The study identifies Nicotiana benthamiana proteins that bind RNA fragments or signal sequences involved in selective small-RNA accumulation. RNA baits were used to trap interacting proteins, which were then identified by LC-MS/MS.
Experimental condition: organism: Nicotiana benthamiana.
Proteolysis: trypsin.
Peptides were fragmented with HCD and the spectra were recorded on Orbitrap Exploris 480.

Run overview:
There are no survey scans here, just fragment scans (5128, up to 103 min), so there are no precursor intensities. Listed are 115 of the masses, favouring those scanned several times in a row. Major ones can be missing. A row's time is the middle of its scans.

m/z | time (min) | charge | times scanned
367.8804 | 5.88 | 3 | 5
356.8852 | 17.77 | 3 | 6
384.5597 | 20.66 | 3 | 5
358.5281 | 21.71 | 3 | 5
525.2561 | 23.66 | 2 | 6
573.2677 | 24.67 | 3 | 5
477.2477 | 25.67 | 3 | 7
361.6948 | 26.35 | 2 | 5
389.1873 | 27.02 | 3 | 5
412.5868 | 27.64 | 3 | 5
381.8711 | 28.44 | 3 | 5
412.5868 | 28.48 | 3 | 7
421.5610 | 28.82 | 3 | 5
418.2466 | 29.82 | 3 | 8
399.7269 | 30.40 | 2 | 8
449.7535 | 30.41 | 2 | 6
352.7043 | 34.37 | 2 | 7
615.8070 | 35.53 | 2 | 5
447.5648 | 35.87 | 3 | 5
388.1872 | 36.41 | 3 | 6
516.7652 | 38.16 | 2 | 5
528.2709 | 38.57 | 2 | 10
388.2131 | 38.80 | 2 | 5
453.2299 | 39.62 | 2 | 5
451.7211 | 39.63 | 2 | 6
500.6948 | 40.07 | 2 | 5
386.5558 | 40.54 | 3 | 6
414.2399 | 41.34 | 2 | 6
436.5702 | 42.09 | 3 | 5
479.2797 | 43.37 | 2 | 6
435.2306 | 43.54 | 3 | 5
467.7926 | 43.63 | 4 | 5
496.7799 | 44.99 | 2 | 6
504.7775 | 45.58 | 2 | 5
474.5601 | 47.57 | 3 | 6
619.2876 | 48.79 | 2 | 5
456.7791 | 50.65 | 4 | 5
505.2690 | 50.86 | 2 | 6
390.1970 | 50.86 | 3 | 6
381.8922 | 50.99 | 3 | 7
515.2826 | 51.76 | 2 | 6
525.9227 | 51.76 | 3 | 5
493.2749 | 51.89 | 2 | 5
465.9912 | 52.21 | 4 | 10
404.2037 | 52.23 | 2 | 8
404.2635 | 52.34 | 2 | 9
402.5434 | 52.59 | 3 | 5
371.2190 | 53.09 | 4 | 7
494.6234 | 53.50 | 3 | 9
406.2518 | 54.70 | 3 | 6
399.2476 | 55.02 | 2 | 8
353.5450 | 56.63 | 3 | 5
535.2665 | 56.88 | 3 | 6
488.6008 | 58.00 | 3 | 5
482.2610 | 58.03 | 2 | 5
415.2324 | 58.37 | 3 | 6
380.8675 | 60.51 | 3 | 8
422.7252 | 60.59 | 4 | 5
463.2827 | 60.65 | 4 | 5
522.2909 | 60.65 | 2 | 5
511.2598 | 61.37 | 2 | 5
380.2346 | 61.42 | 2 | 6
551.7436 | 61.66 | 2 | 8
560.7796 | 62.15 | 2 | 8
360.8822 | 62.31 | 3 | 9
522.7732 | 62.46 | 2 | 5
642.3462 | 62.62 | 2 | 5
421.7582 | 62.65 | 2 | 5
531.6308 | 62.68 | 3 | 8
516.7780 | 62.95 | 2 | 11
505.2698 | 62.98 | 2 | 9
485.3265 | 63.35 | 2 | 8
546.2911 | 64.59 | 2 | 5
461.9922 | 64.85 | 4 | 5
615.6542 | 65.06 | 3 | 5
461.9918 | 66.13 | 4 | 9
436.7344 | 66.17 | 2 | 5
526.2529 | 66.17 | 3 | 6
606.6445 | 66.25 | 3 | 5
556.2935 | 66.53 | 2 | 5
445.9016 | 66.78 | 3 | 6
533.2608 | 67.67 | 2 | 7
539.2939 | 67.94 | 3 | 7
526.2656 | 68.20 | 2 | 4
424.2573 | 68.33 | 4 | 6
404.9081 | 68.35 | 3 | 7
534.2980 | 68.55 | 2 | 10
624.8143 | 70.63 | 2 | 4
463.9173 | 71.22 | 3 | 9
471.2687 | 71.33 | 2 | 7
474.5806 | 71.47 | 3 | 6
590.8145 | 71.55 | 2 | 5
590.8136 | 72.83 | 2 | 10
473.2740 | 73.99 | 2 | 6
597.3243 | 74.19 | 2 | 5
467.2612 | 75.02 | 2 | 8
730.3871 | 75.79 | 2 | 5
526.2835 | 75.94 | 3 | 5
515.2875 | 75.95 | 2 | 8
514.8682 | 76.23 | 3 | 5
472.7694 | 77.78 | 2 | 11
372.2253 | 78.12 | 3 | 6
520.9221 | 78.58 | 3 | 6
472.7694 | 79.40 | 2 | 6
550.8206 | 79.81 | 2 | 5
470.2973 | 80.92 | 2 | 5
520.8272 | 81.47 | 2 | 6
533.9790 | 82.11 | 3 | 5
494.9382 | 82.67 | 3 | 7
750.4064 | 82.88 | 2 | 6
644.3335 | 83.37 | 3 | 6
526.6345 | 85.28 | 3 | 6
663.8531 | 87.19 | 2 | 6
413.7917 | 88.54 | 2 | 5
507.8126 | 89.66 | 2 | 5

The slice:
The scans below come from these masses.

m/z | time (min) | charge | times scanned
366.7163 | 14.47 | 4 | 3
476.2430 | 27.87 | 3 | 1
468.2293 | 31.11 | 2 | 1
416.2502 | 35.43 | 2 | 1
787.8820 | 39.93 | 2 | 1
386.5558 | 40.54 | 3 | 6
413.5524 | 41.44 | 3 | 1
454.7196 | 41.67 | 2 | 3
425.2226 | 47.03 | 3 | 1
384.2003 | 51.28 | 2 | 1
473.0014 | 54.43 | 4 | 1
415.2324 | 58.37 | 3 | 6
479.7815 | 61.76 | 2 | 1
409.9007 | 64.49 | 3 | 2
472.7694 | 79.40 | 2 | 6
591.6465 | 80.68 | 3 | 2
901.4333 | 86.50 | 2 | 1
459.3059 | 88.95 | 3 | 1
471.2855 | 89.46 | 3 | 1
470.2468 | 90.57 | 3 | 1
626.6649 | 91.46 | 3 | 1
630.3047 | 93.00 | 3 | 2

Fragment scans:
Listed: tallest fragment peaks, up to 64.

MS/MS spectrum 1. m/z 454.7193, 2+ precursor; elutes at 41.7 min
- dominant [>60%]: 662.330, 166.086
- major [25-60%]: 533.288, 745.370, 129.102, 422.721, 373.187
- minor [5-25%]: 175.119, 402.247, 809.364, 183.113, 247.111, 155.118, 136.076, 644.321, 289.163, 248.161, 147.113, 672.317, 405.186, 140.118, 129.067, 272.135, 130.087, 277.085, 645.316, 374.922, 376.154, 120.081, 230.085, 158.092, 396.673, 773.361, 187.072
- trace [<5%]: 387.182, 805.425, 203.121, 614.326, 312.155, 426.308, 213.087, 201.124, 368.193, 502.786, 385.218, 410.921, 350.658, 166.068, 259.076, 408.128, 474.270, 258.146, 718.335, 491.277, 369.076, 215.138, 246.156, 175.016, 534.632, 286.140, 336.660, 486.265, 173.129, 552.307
Peak assignments:
y1-NH3+: 158.092
y1+: 175.119
b2-CH4SO+: 183.113
b2+: 247.111
y2-NH3+: 272.135
y2+: 289.163
b3-CH4SO+: 312.155
y6-CH4SO++: 373.187
b3+: 376.154
y3-NH3+: 385.218
y6-NH3++: 396.673
y3+: 402.247
y6++: 405.186
internal M(+15.99)EM: 408.128
precursor-CH4SO++: 422.721
y4+: 533.288
y5-H2O+: 644.321
y5+: 662.330
y6-CH4SO+: 745.370
y6+: 809.364
Match: VM(+15.99)EMLNR
Conf.: 99%
Alternative assignments: none

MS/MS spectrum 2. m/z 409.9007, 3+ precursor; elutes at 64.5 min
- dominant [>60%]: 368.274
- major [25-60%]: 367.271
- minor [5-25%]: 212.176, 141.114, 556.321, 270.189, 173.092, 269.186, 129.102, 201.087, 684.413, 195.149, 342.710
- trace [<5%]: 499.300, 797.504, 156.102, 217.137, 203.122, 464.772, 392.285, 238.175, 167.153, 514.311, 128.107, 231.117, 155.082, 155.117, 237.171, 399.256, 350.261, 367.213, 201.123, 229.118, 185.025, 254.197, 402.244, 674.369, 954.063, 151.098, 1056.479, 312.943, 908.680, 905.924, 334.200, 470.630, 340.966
Peak assignments:
a2+: 173.092
b2+: 201.087
y7-NH3++: 334.200
y7++: 342.710
y8++: 399.256
y4+: 402.244
y9++: 464.772
y5+: 499.300
y10++: 514.311
y6+: 556.321
y7+: 684.413
y8+: 797.504
Match: AEVMIKGPGLGR
Conf.: 99%
Alternative assignments: none

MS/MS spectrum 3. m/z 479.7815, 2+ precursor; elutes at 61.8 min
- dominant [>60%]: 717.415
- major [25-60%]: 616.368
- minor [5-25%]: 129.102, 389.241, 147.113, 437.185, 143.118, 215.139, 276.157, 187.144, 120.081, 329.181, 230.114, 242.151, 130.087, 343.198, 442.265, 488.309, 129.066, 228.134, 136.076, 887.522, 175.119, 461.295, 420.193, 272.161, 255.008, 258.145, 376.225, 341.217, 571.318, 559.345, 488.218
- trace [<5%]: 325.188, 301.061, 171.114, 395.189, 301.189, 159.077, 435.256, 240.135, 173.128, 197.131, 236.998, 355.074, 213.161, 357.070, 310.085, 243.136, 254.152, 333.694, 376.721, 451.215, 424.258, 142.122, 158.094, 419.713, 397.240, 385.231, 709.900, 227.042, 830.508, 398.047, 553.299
Peak assignments:
b2+: 129.066
y1-H2O+: 129.102
y1-NH3+: 130.087
internal GI-CO: 143.118
y1+: 147.113
internal TG: 159.077
internal GI: 171.114
internal IT-CO: 187.144
internal IT-H2O: 197.131
internal VL: 213.161
internal IT: 215.139
internal GAV: 228.134
internal TGA: 230.114
b3+: 242.151
internal LE: 243.136
internal GIT-H2O: 254.152
y2-H2O+: 258.145
internal GIT: 272.161
y2+: 276.157
b4-H2O+: 325.188
internal GITG: 329.181
internal GAVL: 341.217
b4+: 343.198
y3+: 389.241
y9-H2O++: 435.256
y4+: 488.309
y5+: 559.345
y6+: 616.368
y7+: 717.415
y8+: 830.508
y9+: 887.522
Match: AGITGAVLEK
Conf.: 99%
Alternative assignments: none

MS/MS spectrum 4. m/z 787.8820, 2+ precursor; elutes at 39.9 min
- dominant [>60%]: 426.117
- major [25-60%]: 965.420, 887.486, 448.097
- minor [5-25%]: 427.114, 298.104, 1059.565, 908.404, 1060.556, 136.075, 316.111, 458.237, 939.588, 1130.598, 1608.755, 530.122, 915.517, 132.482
Peak assignments:
b3-H2O+: 298.104
b3+: 316.111
y8+: 887.486
y10+: 1059.565
y11+: 1130.598
Match: EADEAATPDVETAKK
Conf.: 90%
Alternative assignments: none

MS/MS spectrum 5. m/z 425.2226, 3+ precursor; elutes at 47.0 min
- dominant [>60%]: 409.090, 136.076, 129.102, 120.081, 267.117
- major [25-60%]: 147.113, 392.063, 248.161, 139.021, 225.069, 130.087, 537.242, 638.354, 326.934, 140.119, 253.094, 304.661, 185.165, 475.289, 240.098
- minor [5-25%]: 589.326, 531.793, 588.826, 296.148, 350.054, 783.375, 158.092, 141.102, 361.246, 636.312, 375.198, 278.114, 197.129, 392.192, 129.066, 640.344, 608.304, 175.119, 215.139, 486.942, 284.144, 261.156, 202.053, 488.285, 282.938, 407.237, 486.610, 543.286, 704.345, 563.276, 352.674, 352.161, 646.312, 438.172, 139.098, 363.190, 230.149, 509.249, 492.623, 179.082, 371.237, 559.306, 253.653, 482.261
Peak assignments:
y1-H2O+: 129.102
y1-NH3+: 130.087
Y immonium: 136.076
y1+: 147.113
y2-H2O+: 230.149
y2+: 248.161
b3+: 352.161
y3+: 361.246
internal DHQG: 438.172
y4+: 475.289
a5+: 509.249
b5+: 537.242
b6+: 636.312
y5+: 638.354
Match: VDHQGVYNLTK
Conf.: 99%
Alternative assignments: none

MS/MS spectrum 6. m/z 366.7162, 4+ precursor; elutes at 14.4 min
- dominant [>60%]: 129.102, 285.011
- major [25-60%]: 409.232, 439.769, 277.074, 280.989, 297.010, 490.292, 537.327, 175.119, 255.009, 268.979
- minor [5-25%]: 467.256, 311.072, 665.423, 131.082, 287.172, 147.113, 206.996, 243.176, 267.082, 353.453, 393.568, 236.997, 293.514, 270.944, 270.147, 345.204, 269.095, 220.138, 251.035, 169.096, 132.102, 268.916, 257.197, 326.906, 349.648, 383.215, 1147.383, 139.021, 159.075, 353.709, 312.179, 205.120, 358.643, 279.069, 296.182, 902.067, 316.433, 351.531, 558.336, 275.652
Peak assignments:
y1+: 175.119
y3++: 205.120
b3-NH3+: 270.147
b3+: 287.172
y8+++: 293.514
y2+: 312.179
y3+: 409.232
y8++: 439.769
b5-H2O+: 467.256
y9++: 490.292
y4+: 537.327
y5+: 665.423
Match: KSAPTTGGVKKPHR
Conf.: 99%
Alternative assignments: none

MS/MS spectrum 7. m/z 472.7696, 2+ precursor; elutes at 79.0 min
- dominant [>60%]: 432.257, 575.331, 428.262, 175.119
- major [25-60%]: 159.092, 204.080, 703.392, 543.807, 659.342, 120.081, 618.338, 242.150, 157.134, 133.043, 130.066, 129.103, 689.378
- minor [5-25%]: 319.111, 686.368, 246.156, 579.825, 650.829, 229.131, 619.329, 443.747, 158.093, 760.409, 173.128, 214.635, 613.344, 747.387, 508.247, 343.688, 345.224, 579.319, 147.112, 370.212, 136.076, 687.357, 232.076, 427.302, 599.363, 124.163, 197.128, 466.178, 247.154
Peak assignments: no ion series assigned
Match: unassigned

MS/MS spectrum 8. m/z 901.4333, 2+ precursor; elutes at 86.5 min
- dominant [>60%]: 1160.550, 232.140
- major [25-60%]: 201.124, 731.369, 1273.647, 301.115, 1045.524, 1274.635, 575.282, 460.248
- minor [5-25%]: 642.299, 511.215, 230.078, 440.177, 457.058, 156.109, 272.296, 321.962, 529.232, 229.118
Peak assignments:
a2+: 201.124
b2+: 229.118
internal ND: 230.078
y2+: 232.140
internal NDA: 301.115
b4-H2O+: 440.177
y4+: 460.248
b5-H2O+: 511.215
b5+: 529.232
y5+: 575.282
b6+: 642.299
y7+: 731.369
y10+: 1045.524
y11+: 1160.550
y12+: 1273.647
Match: EVNDAIDSLNGVDLDGR
Conf.: 99%
Alternative assignments: none

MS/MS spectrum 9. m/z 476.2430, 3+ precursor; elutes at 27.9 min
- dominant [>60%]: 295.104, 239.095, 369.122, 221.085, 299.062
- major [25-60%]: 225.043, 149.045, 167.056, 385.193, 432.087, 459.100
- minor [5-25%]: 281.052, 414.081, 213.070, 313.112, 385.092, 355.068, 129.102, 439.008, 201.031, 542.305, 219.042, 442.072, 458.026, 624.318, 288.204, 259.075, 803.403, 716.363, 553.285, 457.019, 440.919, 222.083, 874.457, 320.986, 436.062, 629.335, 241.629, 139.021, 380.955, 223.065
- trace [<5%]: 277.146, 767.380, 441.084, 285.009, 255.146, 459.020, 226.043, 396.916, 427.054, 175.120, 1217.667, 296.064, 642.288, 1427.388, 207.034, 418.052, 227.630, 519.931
Peak assignments:
y1+: 175.120
b4++: 241.629
y2-NH3+: 255.146
b5++: 277.146
b3+: 385.193
y5+: 542.305
b5+: 553.285
b6+: 624.318
y6+: 629.335
y7+: 716.363
y8+: 803.403
Match: RNNPAASSSGNVPR
Conf.: 90%
Alternative assignments: none

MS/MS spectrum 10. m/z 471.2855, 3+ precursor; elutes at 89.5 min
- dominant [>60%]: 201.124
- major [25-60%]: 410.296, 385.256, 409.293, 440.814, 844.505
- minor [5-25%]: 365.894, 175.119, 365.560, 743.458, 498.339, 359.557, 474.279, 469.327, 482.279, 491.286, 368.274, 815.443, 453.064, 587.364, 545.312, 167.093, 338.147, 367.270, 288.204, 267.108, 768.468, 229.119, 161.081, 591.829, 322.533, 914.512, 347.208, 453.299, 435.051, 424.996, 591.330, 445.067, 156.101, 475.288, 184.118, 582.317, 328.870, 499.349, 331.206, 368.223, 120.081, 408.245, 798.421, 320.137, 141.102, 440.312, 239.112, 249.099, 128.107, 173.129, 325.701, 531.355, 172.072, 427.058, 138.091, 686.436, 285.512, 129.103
Peak assignments:
y1+: 175.119
y2+: 288.204
y3+: 385.256
y9-NH3++: 491.286
y4+: 498.339
b5+: 545.312
y7+: 768.468
b8-NH3+: 798.421
b8+: 815.443
b9+: 914.512
Match: KATLMVGNVLPLR
Conf.: 99%
Alternative assignments: none

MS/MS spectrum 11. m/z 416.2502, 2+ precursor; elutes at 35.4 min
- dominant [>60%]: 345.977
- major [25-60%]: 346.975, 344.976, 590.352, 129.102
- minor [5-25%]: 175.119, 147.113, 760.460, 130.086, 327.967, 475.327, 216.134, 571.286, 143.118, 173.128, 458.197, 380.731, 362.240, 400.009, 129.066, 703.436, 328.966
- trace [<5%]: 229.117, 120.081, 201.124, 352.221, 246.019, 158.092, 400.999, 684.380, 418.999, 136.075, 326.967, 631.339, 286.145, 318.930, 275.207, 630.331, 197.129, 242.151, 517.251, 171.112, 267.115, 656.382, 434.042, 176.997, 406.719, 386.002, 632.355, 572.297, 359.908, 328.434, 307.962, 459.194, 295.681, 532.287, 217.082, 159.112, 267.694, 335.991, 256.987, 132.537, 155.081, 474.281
Peak assignments:
b2+: 129.066
y1-H2O+: 129.102
y1-NH3+: 130.086
y1+: 147.113
b3+: 242.151
y2+: 275.207
y5++: 295.681
y6++: 352.221
y3+: 362.240
y7++: 380.731
y4+: 475.327
y5+: 590.352
y6+: 703.436
y7+: 760.460
Match: AGIDLSKK
Conf.: 99%
Alternative assignments: none

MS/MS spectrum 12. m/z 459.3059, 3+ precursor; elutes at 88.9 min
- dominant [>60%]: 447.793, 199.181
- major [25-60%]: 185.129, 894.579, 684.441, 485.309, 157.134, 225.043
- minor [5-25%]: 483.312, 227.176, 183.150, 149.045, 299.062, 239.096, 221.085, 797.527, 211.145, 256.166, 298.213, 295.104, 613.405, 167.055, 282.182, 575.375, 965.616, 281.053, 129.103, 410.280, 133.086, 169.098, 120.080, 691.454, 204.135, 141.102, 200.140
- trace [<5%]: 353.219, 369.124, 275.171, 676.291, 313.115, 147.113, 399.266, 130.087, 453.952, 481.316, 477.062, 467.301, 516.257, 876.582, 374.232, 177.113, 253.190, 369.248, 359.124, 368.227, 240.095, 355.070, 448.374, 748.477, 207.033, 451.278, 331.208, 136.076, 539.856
Peak assignments:
y1-H2O+: 129.103
y1-NH3+: 130.087
internal AP-CO: 141.102
y1+: 147.113
internal LA-CO: 157.134
internal AP: 169.098
internal PI-CO: 183.150
internal LA: 185.129
a2+: 199.181
internal AK: 200.140
y2+: 204.135
internal PI: 211.145
b2+: 227.176
internal AIA: 256.166
y3+: 275.171
internal IAP: 282.182
b3+: 298.213
internal AIAP: 353.219
internal LAIA: 369.248
y8++: 399.266
internal PIAK: 410.280
y9++: 447.793
y10++: 483.312
y5+: 485.309
y11++: 539.856
y12++: 575.375
y6+: 613.405
y7+: 684.441
y8+: 797.527
y9+: 894.579
y10+: 965.616
Match: LLAIAPIAKPLAGK
Conf.: 50%
Alternative assignments: LLALAPIAKPLAGK (confidence 50%)
Leucine and isoleucine cannot be told apart here.

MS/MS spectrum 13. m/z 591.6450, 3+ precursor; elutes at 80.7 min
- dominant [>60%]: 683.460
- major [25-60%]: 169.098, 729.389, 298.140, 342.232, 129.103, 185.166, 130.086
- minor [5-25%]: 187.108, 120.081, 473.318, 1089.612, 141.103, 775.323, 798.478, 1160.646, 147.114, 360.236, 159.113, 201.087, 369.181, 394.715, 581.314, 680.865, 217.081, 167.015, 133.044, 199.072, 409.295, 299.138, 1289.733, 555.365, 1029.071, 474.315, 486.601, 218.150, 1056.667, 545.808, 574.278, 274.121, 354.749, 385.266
Peak assignments:
F immonium: 120.081
y1-H2O+: 129.103
y1-NH3+: 130.086
y1+: 147.114
a2+: 159.113
b2-H2O+: 169.098
b2+: 187.108
internal SE-H2O: 199.072
internal AE: 201.087
internal SE: 217.081
b3-H2O+: 298.140
y6++: 342.232
y3+: 360.236
y4+: 473.318
y13++: 680.865
y6+: 683.460
y14++: 729.389
y7+: 798.478
y10+: 1089.612
y11+: 1160.646
Match: VSEPAEAGSFDPLIGRK
Conf.: 99%
Alternative assignments: none

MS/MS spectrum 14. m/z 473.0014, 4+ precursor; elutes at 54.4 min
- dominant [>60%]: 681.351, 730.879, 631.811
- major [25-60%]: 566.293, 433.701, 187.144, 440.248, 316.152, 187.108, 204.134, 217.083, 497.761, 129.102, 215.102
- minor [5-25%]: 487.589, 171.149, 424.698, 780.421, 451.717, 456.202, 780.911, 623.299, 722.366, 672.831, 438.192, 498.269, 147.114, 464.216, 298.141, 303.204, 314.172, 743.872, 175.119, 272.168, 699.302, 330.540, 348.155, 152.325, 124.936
Peak assignments:
y1+: 175.119
internal DV-CO: 187.108
a2+: 187.144
internal DV: 215.102
internal TD: 217.083
y2+: 272.168
internal TDV-H2O: 298.141
internal DVV: 314.172
internal TDV: 316.152
y7++: 440.248
y12+++: 487.589
y8++: 497.761
y9++: 566.293
y10-NH3++: 623.299
y10++: 631.811
y11-NH3++: 672.831
y11++: 681.351
y12++: 730.879
y13++: 780.421
Match: ITDVVVMHDNVTHRPR
Conf.: 99%
Alternative assignments: none

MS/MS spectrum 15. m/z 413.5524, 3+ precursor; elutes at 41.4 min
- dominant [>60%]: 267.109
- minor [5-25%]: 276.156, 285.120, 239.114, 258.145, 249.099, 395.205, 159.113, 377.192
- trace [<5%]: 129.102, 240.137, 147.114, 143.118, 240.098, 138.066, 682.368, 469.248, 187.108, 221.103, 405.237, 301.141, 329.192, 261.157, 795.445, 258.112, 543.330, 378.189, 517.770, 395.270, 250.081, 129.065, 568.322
Peak assignments:
y1-H2O+: 129.102
y1+: 147.114
a2+: 159.113
b2+: 187.108
y2+: 261.157
y5-NH3++: 276.156
y4+: 469.248
y9-H2O++: 517.770
y5+: 568.322
y6+: 682.368
y7+: 795.445
Match: SVEQLNVAHNK
Conf.: 90%
Alternative assignments: none

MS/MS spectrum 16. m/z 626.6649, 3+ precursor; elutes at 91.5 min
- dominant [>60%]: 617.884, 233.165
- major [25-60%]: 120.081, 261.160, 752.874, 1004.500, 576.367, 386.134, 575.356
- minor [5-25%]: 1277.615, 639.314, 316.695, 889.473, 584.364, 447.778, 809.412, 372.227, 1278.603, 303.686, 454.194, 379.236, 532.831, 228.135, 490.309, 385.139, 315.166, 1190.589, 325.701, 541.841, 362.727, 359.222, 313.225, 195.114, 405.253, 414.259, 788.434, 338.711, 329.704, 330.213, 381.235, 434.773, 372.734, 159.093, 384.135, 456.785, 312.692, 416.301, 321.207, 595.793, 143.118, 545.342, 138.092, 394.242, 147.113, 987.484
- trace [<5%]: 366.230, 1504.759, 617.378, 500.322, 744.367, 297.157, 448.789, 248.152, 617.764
Peak assignments:
F immonium: 120.081
y1+: 147.113
W immonium: 159.093
internal IGG: 228.135
a2+: 233.165
b2+: 261.160
internal GGIS: 315.166
y3+: 416.301
y4+: 545.342
y9++: 595.793
y10++: 639.314
y13-NH3++: 744.367
y13++: 752.874
y6+: 788.434
y14++: 809.412
y7+: 889.473
y8-NH3+: 987.484
y8+: 1004.500
y9+: 1190.589
y10+: 1277.615
y13+: 1504.759
Match: LFIGGISWDTNEERLK
Conf.: 99%
Alternative assignments: none

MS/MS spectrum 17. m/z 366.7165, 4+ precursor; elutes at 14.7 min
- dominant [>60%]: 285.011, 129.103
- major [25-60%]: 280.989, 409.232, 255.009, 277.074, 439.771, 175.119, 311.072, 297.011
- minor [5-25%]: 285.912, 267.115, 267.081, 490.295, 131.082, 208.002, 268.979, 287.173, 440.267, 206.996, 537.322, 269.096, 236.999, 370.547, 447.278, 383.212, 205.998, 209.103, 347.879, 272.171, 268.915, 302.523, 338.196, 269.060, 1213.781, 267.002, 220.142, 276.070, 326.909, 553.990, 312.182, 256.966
The same precursor as scan 6 and at about the same time. Recurring here: scan 6's b3+, y1+, y2+, y3+, y4+, y8++ and y9++.
Peak assignments:
y1+: 175.119
b3+: 287.173
y2+: 312.182
y3+: 409.232
y8++: 439.771
y9++: 490.295
y4+: 537.322
Match: KSAPTTGGVKKPHR
Conf.: 99%
Alternative assignments: none

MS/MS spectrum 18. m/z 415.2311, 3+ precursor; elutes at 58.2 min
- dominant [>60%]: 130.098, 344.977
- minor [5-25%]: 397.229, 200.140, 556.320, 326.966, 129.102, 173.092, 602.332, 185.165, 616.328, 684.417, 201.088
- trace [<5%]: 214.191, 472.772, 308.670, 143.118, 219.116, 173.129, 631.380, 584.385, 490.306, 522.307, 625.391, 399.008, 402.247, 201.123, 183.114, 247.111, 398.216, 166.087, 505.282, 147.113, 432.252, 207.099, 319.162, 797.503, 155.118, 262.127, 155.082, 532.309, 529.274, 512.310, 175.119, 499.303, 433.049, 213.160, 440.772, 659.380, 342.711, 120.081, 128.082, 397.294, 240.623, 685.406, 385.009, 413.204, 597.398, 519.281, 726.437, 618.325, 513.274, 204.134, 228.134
Relative to scan 2, this peptide measures about 15.99 Da heavier. Recurring here: scan 2's b2+, y4+, y5+, y6+, y7+, y7++ and y8+. Moved by the same mass, divided by the ion's charge: scan 2's y9++ to 472.772, y10++ to 522.307.
Peak assignments:
a2+: 173.092
y1+: 175.119
b2+: 201.088
y7++: 342.711
y4+: 402.247
y9-CH4SO++: 440.772
y9++: 472.772
y10-CH4SO++: 490.306
y5+: 499.303
y10++: 522.307
y6+: 556.320
y7+: 684.417
y8+: 797.503
Match: AEVM(+15.99)IKGPGLGR
Conf.: 90%
Alternative assignments: none

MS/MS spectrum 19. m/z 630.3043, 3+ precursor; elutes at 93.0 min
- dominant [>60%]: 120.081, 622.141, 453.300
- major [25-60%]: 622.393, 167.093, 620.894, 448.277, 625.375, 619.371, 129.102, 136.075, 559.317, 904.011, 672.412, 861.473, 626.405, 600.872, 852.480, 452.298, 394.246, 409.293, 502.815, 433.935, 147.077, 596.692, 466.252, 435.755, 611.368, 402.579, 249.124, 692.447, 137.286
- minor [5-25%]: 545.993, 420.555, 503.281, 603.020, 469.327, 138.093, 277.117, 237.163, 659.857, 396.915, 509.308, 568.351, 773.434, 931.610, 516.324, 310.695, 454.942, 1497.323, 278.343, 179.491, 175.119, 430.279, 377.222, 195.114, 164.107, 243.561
Peak assignments:
F immonium: 120.081
Y immonium: 136.075
y1+: 175.119
a2+: 249.124
b2+: 277.117
y4+: 430.279
y8++: 435.755
y5+: 559.317
y6+: 672.412
y8-H2O+: 852.480
Match: EFFEDTYSPTIEAALR
Conf.: 90%
Alternative assignments: none

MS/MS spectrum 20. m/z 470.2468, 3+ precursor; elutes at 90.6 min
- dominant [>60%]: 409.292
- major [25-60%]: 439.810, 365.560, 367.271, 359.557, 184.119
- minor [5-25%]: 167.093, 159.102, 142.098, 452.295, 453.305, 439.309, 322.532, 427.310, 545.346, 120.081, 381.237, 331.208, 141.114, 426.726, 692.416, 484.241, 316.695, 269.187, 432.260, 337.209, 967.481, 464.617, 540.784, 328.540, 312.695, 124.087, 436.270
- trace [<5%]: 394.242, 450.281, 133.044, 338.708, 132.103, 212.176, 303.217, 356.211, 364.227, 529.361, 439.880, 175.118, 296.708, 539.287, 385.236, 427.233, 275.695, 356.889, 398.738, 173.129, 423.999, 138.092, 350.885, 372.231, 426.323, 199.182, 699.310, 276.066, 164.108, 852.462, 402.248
Peak assignments:
F immonium: 120.081
C(cam) immonium: 133.044
y1+: 175.118
y2+: 303.217
y6++: 426.726
y3+: 432.260
y7++: 484.241
b5-H2O+: 539.287
y8++: 540.784
y4+: 545.346
y5+: 692.416
y7+: 967.481
Match: QSLIDC(+57.02)FLEKR
Conf.: 90%
Alternative assignments: none

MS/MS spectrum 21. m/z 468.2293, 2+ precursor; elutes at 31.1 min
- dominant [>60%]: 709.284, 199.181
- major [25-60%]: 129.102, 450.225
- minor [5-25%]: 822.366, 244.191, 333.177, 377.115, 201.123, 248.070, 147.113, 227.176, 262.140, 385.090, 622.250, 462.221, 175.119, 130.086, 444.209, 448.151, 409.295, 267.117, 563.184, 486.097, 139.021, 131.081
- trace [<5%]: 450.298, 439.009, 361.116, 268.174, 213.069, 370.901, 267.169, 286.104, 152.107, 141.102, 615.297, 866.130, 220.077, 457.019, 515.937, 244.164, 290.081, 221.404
Peak assignments:
y1-H2O+: 129.102
y1-NH3+: 130.086
y1+: 147.113
a2+: 199.181
internal IS: 201.123
internal SC(+57.02)-CO: 220.077
b2+: 227.176
internal SC(+57.02): 248.070
y2+: 262.140
internal C(+57.02)E: 290.081
y3+: 333.177
internal C(+57.02)EA: 361.116
internal SC(+57.02)E: 377.115
y4-H2O+: 444.209
internal SC(+57.02)EA: 448.151
y4+: 462.221
y5+: 622.250
y6+: 709.284
y7+: 822.366
Match: LISC(+57.02)EADK
Conf.: 99%
Alternative assignments: none

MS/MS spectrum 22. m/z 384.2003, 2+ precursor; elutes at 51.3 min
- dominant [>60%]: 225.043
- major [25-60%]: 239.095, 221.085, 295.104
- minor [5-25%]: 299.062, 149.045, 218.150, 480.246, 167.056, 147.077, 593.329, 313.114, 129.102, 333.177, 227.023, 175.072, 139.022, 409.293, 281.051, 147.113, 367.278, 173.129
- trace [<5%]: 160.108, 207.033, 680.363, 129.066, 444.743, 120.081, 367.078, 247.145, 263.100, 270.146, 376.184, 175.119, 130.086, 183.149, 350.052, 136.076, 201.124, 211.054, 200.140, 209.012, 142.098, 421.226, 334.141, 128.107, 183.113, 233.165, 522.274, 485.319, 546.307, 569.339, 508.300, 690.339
Peak assignments:
F immonium: 120.081
y1-H2O+: 129.102
y1-NH3+: 130.086
a2+: 147.077
y1+: 147.113
b2+: 175.072
y2-H2O+: 200.140
y2-NH3+: 201.124
y2+: 218.150
b3-H2O+: 270.146
y3+: 333.177
y4+: 480.246
y5+: 593.329
y6+: 680.363
Match: SSIFDAK
Conf.: 95%
Alternative assignments: none

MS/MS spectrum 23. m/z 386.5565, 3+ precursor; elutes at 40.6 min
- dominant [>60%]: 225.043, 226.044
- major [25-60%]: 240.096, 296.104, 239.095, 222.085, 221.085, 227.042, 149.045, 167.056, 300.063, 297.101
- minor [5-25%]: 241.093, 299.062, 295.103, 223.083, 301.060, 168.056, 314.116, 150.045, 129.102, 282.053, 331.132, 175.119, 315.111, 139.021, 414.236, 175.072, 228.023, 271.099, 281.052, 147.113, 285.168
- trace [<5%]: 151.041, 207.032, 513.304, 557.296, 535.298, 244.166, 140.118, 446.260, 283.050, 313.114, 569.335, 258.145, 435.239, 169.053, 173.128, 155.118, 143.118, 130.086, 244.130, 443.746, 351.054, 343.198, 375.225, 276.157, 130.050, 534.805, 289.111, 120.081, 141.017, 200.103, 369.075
Peak assignments:
y1-H2O+: 129.102
y1-NH3+: 130.086
y1+: 147.113
b2+: 244.130
y2-H2O+: 258.145
y2+: 276.157
b3+: 343.198
y3+: 375.225
b4+: 414.236
y4+: 446.260
b5+: 513.304
y5-NH3+: 557.296
Match: KDVAVAQAVEK
Conf.: 90%
Alternative assignments: none

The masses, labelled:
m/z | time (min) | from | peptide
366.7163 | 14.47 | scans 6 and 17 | KSAPTTGGVKKPHR
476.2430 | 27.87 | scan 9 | RNNPAASSSGNVPR
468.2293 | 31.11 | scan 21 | LISC(+57.02)EADK
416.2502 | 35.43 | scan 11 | AGIDLSKK
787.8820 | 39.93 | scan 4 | EADEAATPDVETAKK
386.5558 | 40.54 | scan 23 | KDVAVAQAVEK
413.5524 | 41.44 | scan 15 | SVEQLNVAHNK
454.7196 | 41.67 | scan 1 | VM(+15.99)EMLNR
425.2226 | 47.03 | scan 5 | VDHQGVYNLTK
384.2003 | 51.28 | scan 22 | SSIFDAK
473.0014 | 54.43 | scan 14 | ITDVVVMHDNVTHRPR
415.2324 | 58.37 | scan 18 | AEVM(+15.99)IKGPGLGR
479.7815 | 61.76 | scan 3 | AGITGAVLEK
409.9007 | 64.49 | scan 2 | AEVMIKGPGLGR
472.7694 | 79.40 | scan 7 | unknown
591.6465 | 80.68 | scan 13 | VSEPAEAGSFDPLIGRK
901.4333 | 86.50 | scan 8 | EVNDAIDSLNGVDLDGR
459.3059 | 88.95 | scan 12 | LLAIAPIAKPLAGK (I or L uncertain)
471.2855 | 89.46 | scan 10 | KATLMVGNVLPLR
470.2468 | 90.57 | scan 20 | QSLIDC(+57.02)FLEKR
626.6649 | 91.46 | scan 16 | LFIGGISWDTNEERLK
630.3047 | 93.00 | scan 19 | EFFEDTYSPTIEAALR